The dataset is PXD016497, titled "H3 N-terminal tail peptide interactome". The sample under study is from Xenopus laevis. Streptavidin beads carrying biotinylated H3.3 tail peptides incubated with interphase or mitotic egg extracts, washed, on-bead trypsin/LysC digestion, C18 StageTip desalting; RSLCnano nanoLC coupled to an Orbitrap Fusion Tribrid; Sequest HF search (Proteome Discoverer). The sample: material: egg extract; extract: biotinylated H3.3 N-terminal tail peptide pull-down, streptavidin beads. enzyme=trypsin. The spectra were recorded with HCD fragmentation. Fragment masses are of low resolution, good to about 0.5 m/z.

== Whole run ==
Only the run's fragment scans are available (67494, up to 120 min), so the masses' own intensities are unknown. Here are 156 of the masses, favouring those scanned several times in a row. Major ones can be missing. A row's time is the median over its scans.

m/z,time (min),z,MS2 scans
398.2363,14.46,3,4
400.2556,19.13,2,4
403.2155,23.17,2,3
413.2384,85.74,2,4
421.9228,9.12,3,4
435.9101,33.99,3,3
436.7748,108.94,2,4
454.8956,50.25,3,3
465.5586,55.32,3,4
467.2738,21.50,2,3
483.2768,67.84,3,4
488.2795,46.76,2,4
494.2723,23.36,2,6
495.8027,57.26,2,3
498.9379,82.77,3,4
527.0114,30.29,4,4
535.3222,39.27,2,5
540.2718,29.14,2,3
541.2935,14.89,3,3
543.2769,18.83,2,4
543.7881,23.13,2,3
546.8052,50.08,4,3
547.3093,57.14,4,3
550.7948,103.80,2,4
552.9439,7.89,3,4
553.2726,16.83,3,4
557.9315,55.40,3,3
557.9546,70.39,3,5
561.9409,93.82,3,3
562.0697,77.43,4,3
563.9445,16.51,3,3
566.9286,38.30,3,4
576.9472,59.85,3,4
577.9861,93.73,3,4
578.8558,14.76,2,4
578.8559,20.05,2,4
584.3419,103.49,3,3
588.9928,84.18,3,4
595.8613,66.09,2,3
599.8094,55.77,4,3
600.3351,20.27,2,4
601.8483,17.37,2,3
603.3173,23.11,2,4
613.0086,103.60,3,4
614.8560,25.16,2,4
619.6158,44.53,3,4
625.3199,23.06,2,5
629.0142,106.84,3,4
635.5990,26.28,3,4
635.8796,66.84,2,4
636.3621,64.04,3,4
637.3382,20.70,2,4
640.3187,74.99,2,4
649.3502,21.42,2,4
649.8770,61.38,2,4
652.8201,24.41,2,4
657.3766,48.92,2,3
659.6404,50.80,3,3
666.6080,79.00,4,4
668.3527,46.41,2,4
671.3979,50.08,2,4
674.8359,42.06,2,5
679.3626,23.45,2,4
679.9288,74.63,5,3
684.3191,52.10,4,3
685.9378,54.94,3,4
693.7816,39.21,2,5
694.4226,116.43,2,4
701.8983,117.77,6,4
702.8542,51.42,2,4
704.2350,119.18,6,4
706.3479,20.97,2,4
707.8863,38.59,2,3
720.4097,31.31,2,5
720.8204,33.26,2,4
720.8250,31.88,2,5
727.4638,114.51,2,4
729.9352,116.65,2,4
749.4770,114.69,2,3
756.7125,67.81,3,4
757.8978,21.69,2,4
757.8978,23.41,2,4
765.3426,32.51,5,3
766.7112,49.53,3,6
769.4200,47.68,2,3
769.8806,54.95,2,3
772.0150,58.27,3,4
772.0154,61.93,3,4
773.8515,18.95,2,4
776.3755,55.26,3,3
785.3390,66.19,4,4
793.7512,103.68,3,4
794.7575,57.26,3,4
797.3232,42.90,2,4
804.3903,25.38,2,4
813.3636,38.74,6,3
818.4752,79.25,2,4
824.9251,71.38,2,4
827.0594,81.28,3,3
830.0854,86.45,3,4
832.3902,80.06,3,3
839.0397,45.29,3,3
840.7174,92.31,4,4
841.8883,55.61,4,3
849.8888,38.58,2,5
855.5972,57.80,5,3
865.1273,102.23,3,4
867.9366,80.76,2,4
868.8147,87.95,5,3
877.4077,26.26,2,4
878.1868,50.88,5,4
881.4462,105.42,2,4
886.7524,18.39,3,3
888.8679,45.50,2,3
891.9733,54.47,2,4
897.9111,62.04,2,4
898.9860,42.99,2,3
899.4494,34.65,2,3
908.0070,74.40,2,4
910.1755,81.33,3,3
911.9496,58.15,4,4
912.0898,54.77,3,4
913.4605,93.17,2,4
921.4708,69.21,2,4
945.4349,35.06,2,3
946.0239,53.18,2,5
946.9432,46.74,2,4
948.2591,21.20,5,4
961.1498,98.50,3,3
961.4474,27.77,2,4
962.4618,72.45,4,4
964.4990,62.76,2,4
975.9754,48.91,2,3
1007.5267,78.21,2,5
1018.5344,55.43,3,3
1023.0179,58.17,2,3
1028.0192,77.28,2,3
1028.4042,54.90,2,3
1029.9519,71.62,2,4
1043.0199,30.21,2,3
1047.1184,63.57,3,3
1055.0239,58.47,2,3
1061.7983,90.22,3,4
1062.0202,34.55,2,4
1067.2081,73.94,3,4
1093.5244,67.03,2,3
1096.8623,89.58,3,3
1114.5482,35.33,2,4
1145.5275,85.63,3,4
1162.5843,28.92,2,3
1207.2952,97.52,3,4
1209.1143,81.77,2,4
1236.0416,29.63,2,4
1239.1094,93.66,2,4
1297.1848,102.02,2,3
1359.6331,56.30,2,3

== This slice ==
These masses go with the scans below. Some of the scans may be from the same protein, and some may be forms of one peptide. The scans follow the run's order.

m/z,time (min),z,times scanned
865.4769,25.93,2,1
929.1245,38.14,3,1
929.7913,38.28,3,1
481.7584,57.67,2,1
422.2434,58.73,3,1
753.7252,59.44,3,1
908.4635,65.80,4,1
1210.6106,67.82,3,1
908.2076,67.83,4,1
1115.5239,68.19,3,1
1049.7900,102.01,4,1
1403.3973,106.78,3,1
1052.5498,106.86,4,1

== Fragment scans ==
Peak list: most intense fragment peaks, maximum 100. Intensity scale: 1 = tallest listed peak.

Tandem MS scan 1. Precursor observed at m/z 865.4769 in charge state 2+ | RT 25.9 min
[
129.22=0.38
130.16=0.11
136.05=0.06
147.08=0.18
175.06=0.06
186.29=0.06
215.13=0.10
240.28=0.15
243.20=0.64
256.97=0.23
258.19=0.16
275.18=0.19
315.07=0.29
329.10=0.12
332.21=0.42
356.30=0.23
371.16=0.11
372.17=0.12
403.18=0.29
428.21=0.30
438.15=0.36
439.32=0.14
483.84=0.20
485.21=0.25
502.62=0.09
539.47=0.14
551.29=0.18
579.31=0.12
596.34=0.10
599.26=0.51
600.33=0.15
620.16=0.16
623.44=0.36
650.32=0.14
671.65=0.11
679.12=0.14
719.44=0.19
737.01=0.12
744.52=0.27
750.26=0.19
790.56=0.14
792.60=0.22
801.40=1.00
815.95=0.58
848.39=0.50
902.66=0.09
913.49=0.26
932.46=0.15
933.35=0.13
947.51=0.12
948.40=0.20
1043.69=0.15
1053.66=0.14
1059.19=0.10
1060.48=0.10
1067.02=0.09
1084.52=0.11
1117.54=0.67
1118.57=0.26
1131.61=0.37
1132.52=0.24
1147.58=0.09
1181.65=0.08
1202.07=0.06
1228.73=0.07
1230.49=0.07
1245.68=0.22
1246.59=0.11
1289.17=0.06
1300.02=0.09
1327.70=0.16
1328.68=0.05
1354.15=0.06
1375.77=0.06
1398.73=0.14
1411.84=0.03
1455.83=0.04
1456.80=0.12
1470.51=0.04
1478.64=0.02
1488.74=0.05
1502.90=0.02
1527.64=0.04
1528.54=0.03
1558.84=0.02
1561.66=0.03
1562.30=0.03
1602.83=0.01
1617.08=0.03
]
Best candidate: IELEKGKDAFPVAGQK, 99%
Protein: UV excision repair protein RAD23 (rad23b.L, Q505M5)
Annotated peaks: y1+ (147.08), y2+ (275.18), y3+ (332.21), y4+ (403.18), y6+ (599.26), y9+ (932.46), y10+ (1060.48), y11+ (1117.54), y12+ (1245.68), y12++ (623.44), y14++ (744.52), b2+ (243.20), b3+ (356.30), b4+ (485.21), b8+ (913.49), b10+ (1131.61), b12+ (1327.70), b13+ (1398.73), b14+ (1455.83), b15++ (792.60), y3-NH3+ (315.07), b5-NH3+ (596.34), a2+ (215.13), y1-H2O+ or y2-H2O++ (129.22), y6+ isotope (600.33), y11+ isotope (1118.57), b10+ isotope (1132.52), y12+ isotope (1246.59), b12+ isotope (1328.68)

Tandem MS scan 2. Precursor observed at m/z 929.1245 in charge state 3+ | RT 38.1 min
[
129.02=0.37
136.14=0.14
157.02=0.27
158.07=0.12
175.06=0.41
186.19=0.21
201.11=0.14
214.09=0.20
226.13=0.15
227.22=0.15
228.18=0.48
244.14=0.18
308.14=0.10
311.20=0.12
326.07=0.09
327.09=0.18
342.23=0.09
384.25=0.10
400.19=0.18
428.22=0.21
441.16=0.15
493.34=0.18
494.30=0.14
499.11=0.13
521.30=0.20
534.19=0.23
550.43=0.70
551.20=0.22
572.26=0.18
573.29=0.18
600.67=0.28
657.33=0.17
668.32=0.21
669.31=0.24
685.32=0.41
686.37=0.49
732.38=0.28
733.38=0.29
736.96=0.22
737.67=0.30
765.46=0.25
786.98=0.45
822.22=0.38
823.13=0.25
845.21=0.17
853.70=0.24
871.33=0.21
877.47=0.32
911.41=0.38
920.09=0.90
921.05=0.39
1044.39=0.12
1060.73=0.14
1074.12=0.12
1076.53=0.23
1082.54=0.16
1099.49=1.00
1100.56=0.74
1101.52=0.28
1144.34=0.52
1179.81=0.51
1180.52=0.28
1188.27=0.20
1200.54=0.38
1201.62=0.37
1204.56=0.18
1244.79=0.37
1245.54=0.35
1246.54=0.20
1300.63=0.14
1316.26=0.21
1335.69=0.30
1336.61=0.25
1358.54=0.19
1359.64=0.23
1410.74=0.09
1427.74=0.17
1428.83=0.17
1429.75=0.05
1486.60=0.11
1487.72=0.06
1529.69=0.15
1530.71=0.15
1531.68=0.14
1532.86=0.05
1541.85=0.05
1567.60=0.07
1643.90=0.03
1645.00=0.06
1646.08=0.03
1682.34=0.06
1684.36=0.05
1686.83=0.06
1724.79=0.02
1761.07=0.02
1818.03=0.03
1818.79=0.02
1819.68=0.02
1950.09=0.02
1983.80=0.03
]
Best candidate: GVAAEAGSGHMNYIQVTPQEKEAIER, 90%
Protein: UV excision repair protein RAD23 (rad23b.L, Q505M5)
Annotated peaks: y1+ (175.06), y9+ (1099.49), y9++ (550.43), y10+ (1200.54), y12+ (1427.74), y15+ (1818.03), y20++ (1144.34), y21++ (1179.81), y21+++ (786.98), y23+++ (853.70), y24+++ (877.47), b2+ (157.02), b3+ (228.18), b5+ (428.22), b6+ (499.11), b14+ (1358.54), b15+ (1486.60), y12-NH3+ (1410.74), b16-H2O+ (1567.60), a2+ (129.02), y3-NH3+ or a5+ (400.19), y10++ or y15-H2O+++ (600.67), y9-NH3+ or b12+ (1082.54), imm. Y (136.14), y9+ isotope (1100.56), y12+ isotope (1428.83), b15+ isotope (1487.72)

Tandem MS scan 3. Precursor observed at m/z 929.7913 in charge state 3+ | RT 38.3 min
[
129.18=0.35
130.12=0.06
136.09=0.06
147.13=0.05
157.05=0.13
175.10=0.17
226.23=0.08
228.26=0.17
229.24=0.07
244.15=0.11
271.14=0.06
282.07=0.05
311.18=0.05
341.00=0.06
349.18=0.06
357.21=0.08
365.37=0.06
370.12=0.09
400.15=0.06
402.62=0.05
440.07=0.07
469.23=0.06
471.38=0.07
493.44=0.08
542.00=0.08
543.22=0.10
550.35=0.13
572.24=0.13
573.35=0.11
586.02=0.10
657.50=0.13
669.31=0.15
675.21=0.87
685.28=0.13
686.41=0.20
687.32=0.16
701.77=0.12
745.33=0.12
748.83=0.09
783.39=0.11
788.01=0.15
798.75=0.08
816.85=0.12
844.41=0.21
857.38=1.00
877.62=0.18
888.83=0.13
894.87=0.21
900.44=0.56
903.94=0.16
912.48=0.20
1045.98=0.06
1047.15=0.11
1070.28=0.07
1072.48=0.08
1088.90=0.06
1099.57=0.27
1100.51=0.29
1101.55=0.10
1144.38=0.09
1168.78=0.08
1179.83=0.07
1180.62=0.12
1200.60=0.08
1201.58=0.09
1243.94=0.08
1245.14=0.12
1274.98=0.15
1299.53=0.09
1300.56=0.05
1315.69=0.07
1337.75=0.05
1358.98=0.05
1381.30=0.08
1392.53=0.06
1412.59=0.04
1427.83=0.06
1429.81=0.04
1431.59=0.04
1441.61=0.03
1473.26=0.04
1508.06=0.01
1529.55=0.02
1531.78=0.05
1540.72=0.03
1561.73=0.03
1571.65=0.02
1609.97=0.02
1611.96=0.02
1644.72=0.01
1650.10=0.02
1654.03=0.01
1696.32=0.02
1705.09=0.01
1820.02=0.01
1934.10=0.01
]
Best candidate: GVAAEAGSGHMNYIQVTPQEKEAIER selected as M+2, 85%; alternatively GVAAEAGSGHMN(deam)YIQVTPQEKEAIER selected as M+1, 10%
Deamidation and a 13C precursor both add about 1 Da.
Protein: UV excision repair protein RAD23 (rad23b.L, Q505M5)
Annotated peaks for the leading candidate: y1+ (175.10), y6+ (745.33), y9+ (1099.57), y9++ (550.35), y10+ (1200.60), y11+ (1299.53), y12+ (1427.83), y13+ (1540.72), y18++ (1072.48), y20++ (1144.38), y21++ (1179.83), y22++ (1243.94), b2+ (157.05), b3+ (228.26), y7-NH3+ (857.38), y15-H2O++ (900.44), a2+ (129.18), a4+ (271.14), imm. Y (136.09), y11+ isotope (1300.56)

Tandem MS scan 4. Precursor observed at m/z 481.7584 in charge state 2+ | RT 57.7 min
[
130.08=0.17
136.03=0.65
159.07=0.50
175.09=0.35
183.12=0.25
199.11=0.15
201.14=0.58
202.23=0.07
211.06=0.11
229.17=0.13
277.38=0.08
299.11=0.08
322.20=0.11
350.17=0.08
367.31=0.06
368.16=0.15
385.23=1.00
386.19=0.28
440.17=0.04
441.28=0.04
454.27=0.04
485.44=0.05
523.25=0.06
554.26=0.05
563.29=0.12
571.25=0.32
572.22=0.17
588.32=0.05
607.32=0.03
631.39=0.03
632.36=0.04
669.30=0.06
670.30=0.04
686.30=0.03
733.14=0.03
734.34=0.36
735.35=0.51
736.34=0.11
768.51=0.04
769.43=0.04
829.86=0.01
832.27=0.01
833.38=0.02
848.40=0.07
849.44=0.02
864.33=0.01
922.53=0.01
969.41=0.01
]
Best candidate: EVYWPLR, 85%
Protein: Uncharacterized protein (fam98a.L, A0A974C7N3)
Annotated peaks: y1+ (175.09), y3+ (385.23), y4+ (571.25), y5+ (734.34), y6+ (833.38), b2+ (229.17), y3-H2O+ (367.31), y4-NH3+ (554.26), b2-H2O+ (211.06), a2+ (201.14), y3-NH3+ or y5++ (368.16), imm. Y (136.03), imm. W (159.07), y3+ isotope (386.19)

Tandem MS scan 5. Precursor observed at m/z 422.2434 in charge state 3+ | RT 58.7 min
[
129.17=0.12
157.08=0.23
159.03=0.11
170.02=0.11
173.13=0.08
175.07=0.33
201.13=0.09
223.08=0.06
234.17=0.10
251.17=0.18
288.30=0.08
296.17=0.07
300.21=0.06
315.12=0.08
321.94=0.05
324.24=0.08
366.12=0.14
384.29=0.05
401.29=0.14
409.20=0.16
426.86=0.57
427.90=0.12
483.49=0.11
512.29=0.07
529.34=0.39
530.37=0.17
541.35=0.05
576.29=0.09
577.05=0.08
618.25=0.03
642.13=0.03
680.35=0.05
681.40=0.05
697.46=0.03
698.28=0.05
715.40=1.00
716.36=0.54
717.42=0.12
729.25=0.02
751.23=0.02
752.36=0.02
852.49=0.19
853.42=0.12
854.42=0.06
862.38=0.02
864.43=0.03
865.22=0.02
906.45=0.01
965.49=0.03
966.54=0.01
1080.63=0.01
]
Best candidate: LADLHWQLLR, 99%
Protein: Uncharacterized protein (fam98a.L, A0A974C7N3)
Annotated peaks: y1+ (175.07), y2+ (288.30), y3+ (401.29), y3++ (201.13), y4+ (529.34), y5+ (715.40), y6+ (852.49), y6++ (426.86), y7+ (965.49), y7++ (483.49), y8+ (1080.63), y9++ (576.29), b3+ (300.21), b7+ (864.43), y3-NH3+ (384.29), y4-NH3+ (512.29), y1-H2O+ or a2+ (157.08), imm. W (159.03), y4+ isotope (530.37), y5+ isotope (716.36), y6+ isotope (853.42), y7+ isotope (966.54)

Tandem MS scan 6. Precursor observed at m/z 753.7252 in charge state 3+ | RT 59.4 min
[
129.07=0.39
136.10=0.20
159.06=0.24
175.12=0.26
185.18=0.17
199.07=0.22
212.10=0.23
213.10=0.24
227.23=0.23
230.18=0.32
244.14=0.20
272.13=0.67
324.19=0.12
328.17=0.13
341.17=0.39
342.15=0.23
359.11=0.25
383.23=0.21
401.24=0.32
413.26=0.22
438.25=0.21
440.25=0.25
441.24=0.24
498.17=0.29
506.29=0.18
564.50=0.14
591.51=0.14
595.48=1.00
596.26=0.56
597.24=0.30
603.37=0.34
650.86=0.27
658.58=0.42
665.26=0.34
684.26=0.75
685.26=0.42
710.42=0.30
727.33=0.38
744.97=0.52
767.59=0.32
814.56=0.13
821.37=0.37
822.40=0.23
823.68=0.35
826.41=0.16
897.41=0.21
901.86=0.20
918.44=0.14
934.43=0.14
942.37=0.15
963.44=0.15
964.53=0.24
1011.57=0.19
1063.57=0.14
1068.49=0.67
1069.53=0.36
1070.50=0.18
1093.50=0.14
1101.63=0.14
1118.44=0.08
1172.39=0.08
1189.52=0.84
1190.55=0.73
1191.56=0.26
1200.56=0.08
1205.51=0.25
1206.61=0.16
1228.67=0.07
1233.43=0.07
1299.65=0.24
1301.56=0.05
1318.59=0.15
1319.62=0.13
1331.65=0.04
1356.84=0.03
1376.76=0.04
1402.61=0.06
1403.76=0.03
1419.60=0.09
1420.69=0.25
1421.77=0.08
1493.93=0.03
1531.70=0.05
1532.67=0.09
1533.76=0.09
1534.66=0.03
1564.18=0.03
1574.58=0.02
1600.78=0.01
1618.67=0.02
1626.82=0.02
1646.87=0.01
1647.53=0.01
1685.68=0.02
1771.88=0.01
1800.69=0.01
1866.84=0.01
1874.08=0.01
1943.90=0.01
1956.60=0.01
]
Best candidate: QTEVGVLLTEPGTLHPADEPR, 99%
Protein: Uncharacterized protein (fam98a.L, A0A974C7N3)
Annotated peaks: y1+ (175.12), y2+ (272.13), y3+ (401.24), y6+ (684.26), y7+ (821.37), y8+ (934.43), y11+ (1189.52), y11++ (595.48), y12+ (1318.59), y13+ (1419.60), y13++ (710.42), y14+ (1532.67), y15++ (823.68), y17++ (901.86), b2+ (230.18), b3+ (359.11), b7+ (727.33), y3-H2O+ (383.23), y12-NH3+ (1301.56), y12-H2O++ (650.86), y13-NH3+ (1402.61), y15-H2O++ (814.56), b2-H2O+ (212.10), b2-NH3+ (213.10), b3-H2O+ (341.17), b14-H2O+ (1420.69), b4-H2O+ or y12+++ (440.25), b5-NH3+ or y4-H2O+ (498.17), y6+ isotope (685.26), y11+ isotope (1190.55), y12+ isotope (1319.62), y13-NH3+ isotope (1403.76), b14-H2O+ isotope (1421.77), y14+ isotope (1533.76)

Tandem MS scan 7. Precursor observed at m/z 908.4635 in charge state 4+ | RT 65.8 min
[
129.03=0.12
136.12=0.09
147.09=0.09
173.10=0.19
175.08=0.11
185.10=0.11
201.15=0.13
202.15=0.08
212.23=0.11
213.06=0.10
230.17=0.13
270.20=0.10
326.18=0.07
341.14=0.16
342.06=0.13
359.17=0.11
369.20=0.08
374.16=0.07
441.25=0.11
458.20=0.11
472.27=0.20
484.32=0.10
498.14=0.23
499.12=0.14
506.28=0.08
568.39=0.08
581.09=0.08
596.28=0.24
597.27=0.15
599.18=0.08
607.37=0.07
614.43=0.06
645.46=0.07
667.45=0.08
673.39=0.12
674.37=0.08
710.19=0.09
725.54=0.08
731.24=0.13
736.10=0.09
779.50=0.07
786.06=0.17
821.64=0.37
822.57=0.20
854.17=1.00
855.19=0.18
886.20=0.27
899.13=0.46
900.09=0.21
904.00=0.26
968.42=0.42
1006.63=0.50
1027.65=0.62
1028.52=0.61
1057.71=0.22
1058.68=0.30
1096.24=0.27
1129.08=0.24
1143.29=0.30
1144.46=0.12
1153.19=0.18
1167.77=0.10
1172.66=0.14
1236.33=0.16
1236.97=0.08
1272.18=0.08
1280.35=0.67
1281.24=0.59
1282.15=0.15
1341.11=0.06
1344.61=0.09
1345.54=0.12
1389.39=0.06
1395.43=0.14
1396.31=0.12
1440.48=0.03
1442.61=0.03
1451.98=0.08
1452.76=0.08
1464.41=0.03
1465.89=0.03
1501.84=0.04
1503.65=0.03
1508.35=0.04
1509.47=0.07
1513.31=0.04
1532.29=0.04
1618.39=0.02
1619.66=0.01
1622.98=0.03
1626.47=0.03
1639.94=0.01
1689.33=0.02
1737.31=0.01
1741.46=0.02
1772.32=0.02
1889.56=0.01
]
Best candidate: QTEVGVLLTEPGTLHPADEPRTDGGGAAADNGITIR selected as M+2, 99%
Protein: Uncharacterized protein (fam98a.L, A0A974C7N3)
Annotated peaks: y1+ (175.08), y6+ (673.39), y11+ (1058.68), y13+ (1172.66), y18++ (886.20), y21++ (1027.65), y22++ (1096.24), y22+++ (731.24), y26++ (1280.35), y26+++ (854.17), y27++ (1344.61), y28++ (1395.43), y29++ (1451.98), y29+++ (968.42), y30++ (1508.35), b2+ (230.17), b3+ (359.17), b4+ (458.20), b6+ (614.43), y2-H2O+ (270.20), y4-H2O+ (484.32), y29-H2O++ (1442.61), b2-H2O+ (212.23), b3-H2O+ (341.14), b4-NH3+ (441.25), b5-NH3+ (498.14), b6-H2O+ (596.28), b27-H2O++ (1341.11), y25+++ or y17++ (821.64), b11+ or y35+++ (1167.77)

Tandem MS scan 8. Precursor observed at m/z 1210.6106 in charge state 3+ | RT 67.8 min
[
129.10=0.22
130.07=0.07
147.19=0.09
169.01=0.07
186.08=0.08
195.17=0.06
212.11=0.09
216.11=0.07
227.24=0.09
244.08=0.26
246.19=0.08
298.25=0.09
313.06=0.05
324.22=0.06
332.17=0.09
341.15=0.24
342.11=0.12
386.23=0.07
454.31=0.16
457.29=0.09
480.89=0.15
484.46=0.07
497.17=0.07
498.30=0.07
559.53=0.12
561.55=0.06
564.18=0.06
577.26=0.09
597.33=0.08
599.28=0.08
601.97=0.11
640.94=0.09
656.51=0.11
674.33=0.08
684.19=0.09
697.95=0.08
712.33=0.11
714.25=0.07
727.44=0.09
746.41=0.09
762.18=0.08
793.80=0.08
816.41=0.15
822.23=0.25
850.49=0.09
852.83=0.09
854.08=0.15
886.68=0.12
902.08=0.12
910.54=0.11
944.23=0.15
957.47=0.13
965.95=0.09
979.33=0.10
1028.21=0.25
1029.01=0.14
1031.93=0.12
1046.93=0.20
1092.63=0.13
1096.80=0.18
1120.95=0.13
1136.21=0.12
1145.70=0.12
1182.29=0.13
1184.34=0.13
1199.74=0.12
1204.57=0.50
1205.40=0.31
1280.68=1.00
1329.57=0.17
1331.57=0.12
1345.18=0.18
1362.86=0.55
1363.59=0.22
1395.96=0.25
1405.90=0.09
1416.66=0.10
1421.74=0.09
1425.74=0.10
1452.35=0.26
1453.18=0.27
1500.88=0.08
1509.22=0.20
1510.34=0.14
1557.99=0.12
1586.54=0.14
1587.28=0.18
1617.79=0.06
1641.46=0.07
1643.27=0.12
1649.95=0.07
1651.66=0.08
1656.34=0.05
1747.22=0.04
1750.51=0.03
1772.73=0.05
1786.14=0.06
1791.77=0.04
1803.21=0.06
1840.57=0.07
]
Relative to scan 6, the neutral mass is about 1370.66 Da heavier. Shared peaks include scan 6's b7+. Shifted by that mass, divided by the ion's charge: that scan's y11++ to 1280.68 (y26++ here), y13++ to 1395.96 (y28++ here), y15++ to 1509.22 (y30++ here), y17++ to 1587.28 (y32++ here).
Best candidate: QTEVGVLLTEPGTLHPADEPRTDGGGAAADN(deam)GITIR, 85%
Protein: Uncharacterized protein (fam98a.L, A0A974C7N3)
Annotated peaks: y3++ (195.17), y5+ (559.53), y6+ (674.33), y18++ (886.68), y19++ (944.23), y20++ (979.33), y21++ (1028.21), y22++ (1096.80), y26++ (1280.68), y27++ (1345.18), y28++ (1395.96), y29++ (1452.35), y30++ (1509.22), y32++ (1587.28), b7+ (727.44), b21++ (1120.95), y4-H2O+ (484.46), b2-H2O+ (212.11), b3-H2O+ (341.15), b5-H2O+ (497.17), b6-NH3+ (597.33), p-H2O+++ (1204.57)

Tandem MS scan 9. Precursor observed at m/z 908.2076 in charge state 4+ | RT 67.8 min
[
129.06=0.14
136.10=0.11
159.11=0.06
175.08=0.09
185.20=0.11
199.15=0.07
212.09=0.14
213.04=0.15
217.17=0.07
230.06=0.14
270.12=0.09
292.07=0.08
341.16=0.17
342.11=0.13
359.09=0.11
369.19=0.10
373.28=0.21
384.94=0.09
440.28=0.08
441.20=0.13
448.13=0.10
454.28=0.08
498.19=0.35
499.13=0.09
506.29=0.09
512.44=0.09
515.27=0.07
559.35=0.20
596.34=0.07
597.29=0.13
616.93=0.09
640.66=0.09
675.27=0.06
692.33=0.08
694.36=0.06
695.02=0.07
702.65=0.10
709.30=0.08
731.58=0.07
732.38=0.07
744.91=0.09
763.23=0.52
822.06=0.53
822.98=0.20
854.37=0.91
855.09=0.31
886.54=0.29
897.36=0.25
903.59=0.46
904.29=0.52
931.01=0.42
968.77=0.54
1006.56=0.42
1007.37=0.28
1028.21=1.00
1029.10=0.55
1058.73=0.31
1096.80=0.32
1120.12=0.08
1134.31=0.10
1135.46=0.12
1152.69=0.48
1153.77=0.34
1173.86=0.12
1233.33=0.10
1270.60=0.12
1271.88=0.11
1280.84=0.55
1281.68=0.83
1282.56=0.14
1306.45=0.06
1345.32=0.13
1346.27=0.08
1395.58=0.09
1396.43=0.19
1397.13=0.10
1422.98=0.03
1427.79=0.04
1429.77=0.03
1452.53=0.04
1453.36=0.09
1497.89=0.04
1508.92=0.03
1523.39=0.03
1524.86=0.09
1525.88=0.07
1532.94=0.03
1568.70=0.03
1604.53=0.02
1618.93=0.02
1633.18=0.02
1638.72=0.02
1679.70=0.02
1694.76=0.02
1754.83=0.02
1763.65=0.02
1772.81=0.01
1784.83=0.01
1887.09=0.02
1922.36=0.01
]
The same neutral mass as scan 8, in a different charge state and at about the same time. The peaks in common include that scan's y18++, y21++, y22++, y26++, y27++, y28++, y29++ and y30++.
Best candidate: QTEVGVLLTEPGTLHPADEPRTDGGGAAADN(deam)GITIR, 90%
Protein: Uncharacterized protein (fam98a.L, A0A974C7N3)
Annotated peaks: y1+ (175.08), y5+ (559.35), y18++ (886.54), y19+ (1887.09), y21++ (1028.21), y22++ (1096.80), y22+++ (731.58), y26++ (1280.84), y26+++ (854.37), y27++ (1345.32), y27+++ (897.36), y28++ (1395.58), y28+++ (931.01), y29++ (1452.53), y29+++ (968.77), y30++ (1508.92), y30+++ (1006.56), y34+++ (1134.31), b2+ (230.06), b3+ (359.09), b5+ (515.27), y2-H2O+ (270.12), y14-H2O+ (1270.60), b2-H2O+ (212.09), b2-NH3+ (213.04), b3-H2O+ (341.16), b4-H2O+ (440.28), b4-NH3+ (441.20), b5-NH3+ (498.19), b6-H2O+ (596.34), b6-NH3+ (597.29), b7-H2O+ (709.30), y25+++ or y17++ (822.06), b35+++ or y23++ (1152.69), p-H2O++++ (903.59), b5-NH3+ isotope (499.13)

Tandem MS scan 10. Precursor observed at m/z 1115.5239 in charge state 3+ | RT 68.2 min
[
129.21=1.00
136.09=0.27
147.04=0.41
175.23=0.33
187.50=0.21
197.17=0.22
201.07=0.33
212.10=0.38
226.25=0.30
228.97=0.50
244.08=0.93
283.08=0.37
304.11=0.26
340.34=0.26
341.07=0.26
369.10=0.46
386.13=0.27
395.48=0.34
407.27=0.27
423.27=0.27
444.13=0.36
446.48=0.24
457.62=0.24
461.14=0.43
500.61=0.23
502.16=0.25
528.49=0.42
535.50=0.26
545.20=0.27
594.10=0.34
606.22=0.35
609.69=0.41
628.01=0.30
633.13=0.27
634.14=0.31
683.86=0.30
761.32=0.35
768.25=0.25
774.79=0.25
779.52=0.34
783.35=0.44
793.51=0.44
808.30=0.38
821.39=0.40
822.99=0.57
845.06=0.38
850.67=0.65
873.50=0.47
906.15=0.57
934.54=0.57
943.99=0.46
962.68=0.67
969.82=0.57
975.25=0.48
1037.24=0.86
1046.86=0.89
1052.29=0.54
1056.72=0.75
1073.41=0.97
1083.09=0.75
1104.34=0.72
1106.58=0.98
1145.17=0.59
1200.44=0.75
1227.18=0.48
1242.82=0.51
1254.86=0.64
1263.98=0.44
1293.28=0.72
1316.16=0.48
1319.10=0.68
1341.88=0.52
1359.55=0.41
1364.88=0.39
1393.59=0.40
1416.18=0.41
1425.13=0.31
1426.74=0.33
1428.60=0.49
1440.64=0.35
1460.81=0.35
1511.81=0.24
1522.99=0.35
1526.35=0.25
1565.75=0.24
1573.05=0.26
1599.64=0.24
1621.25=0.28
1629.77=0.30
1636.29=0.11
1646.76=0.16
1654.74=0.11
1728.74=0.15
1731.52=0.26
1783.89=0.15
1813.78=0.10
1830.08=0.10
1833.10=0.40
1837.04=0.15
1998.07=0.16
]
Best candidate: no reliable match

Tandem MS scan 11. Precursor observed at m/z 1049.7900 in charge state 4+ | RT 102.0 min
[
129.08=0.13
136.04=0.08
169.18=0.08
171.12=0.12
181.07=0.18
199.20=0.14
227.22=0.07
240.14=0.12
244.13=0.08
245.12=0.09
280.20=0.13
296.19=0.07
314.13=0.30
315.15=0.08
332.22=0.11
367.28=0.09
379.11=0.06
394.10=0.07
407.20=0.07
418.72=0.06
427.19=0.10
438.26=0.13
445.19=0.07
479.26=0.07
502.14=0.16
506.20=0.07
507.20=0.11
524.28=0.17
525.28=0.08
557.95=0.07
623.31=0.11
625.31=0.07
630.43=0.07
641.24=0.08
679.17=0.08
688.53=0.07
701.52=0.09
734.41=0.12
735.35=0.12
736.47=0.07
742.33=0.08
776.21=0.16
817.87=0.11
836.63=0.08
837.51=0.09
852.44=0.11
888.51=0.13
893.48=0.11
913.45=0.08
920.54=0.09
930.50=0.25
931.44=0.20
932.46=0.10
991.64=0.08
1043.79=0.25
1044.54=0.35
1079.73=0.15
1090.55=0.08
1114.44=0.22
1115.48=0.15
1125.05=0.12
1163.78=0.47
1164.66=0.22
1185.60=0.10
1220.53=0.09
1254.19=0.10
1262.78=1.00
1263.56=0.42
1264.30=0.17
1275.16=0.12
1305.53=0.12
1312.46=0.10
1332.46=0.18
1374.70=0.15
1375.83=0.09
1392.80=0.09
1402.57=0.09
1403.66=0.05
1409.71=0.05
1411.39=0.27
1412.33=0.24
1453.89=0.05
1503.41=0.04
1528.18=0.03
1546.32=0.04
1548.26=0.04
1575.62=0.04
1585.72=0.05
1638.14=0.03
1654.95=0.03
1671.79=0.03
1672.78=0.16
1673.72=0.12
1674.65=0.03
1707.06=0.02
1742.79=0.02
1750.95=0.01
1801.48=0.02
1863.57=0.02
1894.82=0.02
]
Best candidate: QNAPIPLPVPFSLPTVPTPAAPTSEPSTTTAPEEEKPEEK selected as M+1, 85%
Protein: UV excision repair protein RAD23 (rad23b.L, Q505M5)
Annotated peaks: y4+ (502.14), y5+ (630.43), y7+ (888.51), y7++ (445.19), y9+ (1114.44), y9++ (557.95), y10+ (1185.60), y14+ (1575.62), y15+ (1672.78), y20++ (1079.73), y22++ (1163.78), y22+++ (776.21), y24++ (1262.78), y27++ (1411.39), b3+ (314.13), b5+ (524.28), b7+ (734.41), b9+ (930.50), b13+ (1374.70), b16+ (1671.79), y1-H2O+ (129.08), y6-NH3+ (742.33), b3-H2O+ (296.19), b4-NH3+ (394.10), b5-H2O+ (506.20), b5-NH3+ (507.20), b9-NH3+ (913.45), b14-H2O+ (1453.89), b17-H2O+ (1750.95), y25++ or y38-H2O+++ (1312.46), b5+ isotope (525.28), y9+ isotope (1115.48), b13+ isotope (1375.83), y15+ isotope (1673.72)

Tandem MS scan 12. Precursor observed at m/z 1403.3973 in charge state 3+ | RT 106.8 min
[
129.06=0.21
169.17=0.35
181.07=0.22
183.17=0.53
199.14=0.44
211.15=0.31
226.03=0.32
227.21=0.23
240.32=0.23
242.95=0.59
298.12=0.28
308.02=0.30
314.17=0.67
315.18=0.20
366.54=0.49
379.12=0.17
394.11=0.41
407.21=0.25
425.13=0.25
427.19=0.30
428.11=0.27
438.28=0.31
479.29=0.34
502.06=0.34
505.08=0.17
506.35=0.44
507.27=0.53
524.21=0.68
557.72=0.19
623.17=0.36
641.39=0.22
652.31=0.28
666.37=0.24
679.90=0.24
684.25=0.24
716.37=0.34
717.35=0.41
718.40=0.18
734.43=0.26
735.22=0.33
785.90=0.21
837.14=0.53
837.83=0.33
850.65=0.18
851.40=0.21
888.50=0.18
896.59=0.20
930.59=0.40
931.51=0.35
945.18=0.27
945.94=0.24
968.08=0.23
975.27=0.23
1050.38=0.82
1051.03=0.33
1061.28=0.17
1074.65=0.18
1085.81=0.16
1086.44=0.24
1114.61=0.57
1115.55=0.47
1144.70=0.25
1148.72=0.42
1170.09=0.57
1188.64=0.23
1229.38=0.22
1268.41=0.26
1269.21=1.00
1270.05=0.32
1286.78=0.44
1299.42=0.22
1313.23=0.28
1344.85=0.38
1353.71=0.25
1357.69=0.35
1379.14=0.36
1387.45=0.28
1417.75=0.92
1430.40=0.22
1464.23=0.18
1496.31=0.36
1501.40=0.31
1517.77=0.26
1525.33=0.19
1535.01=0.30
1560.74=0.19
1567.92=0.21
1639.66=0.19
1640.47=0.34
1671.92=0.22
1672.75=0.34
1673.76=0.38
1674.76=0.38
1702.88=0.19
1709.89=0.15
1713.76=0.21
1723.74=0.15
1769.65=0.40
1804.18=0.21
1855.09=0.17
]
Best candidate: QNAPIPLPVPFSLPTVPTPAAPISEPSTTTAPEEEKPEEK selected as M+1, 90%
Protein: a variant or close relative of UV excision repair protein RAD23 (rad23b.L, Q505M5)
Annotated peaks: y4+ (502.06), y7+ (888.50), y9+ (1114.61), y9++ (557.72), y11+ (1286.78), y12+ (1387.45), y15+ (1672.75), y20++ (1085.81), y30+++ (1061.28), y31++ (1639.66), b2+ (242.95), b3+ (314.17), b5+ (524.21), b7+ (734.43), b9+ (930.59), b16+ (1671.92), b25++ (1268.41), y1-H2O+ (129.06), b5-H2O+ (506.35), y17++ or y27+++ (945.18), y9+ isotope (1115.55), y15+ isotope (1673.76)

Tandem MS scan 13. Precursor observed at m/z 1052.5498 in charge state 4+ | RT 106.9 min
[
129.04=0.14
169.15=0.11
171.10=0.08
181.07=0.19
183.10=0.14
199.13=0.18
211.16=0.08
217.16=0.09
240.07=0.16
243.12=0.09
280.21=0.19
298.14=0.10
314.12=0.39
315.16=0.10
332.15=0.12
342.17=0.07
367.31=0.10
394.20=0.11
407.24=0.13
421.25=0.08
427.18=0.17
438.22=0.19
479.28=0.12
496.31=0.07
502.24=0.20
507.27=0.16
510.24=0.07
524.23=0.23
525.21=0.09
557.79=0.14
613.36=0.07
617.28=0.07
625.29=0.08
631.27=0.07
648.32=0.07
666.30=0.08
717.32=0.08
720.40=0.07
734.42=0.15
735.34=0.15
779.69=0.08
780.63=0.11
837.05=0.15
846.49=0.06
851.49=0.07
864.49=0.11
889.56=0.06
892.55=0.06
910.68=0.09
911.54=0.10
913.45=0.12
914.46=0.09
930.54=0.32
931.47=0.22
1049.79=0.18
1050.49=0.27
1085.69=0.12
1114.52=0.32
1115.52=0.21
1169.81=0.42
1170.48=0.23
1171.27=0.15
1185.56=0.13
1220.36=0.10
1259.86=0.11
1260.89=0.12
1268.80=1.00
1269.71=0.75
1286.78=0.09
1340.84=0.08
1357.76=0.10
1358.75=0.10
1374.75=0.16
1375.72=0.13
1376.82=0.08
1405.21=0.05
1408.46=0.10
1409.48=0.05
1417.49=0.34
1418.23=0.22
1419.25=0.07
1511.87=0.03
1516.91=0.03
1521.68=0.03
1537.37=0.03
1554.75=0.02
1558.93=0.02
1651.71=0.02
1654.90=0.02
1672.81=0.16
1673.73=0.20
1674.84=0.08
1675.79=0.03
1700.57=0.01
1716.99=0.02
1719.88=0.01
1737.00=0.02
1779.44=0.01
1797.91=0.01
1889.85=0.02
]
Best candidate: QNAPIPLPVPFSLPTVPTPAAPISEPSTTTAPEEEKPEEK, 90%
Protein: a variant or close relative of UV excision repair protein RAD23 (rad23b.L, Q505M5)
Annotated peaks: y4+ (502.24), y9+ (1114.52), y9++ (557.79), y10+ (1185.56), y15+ (1672.81), y15++ (837.05), y20++ (1085.69), y22++ (1169.81), y23++ (1220.36), y24++ (1268.80), y27++ (1417.49), b2+ (243.12), b3+ (314.12), b5+ (524.23), b7+ (734.42), b9+ (930.54), b13+ (1374.75), b30++ (1511.87), y1-H2O+ (129.04), y5-NH3+ (613.36), b4-NH3+ (394.20), b5-NH3+ (507.27), b7-NH3+ (717.32), b13-NH3+ (1357.76), a5+ (496.31), b5+ isotope (525.21), b9+ isotope (931.47), y9+ isotope (1115.52), b13-NH3+ isotope (1358.75), b13+ isotope (1375.72), y15+ isotope (1673.73)

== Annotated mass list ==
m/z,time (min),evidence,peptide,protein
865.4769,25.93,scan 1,IELEKGKDAFPVAGQK,rad23b.L
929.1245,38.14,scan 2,GVAAEAGSGHMNYIQVTPQEKEAIER,rad23b.L
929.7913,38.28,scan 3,GVAAEAGSGHMNYIQVTPQEKEAIER selected as M+2,rad23b.L
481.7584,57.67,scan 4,EVYWPLR,fam98a.L
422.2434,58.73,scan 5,LADLHWQLLR,fam98a.L
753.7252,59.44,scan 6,QTEVGVLLTEPGTLHPADEPR,fam98a.L
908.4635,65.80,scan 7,QTEVGVLLTEPGTLHPADEPRTDGGGAAADNGITIR selected as M+2,fam98a.L
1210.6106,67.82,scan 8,QTEVGVLLTEPGTLHPADEPRTDGGGAAADN(deam)GITIR,fam98a.L
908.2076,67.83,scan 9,QTEVGVLLTEPGTLHPADEPRTDGGGAAADN(deam)GITIR,fam98a.L
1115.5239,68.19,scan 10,unknown,-
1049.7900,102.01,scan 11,QNAPIPLPVPFSLPTVPTPAAPTSEPSTTTAPEEEKPEEK selected as M+1,rad23b.L
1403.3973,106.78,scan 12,QNAPIPLPVPFSLPTVPTPAAPISEPSTTTAPEEEKPEEK selected as M+1,a variant or close relative of rad23b.L
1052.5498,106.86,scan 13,QNAPIPLPVPFSLPTVPTPAAPISEPSTTTAPEEEKPEEK,a variant or close relative of rad23b.L

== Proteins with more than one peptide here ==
- Scans 1, 2, 3, 11, 12 and 13: 4 peptides of UV excision repair protein RAD23 (rad23b.L, Q505M5) or of its close relatives.
- Scans 4, 5, 6, 7, 8 and 9: 4 peptides of Uncharacterized protein (fam98a.L, A0A974C7N3). These scans cover residues 4-39, 247-256 and 291-297 of its 385 residues.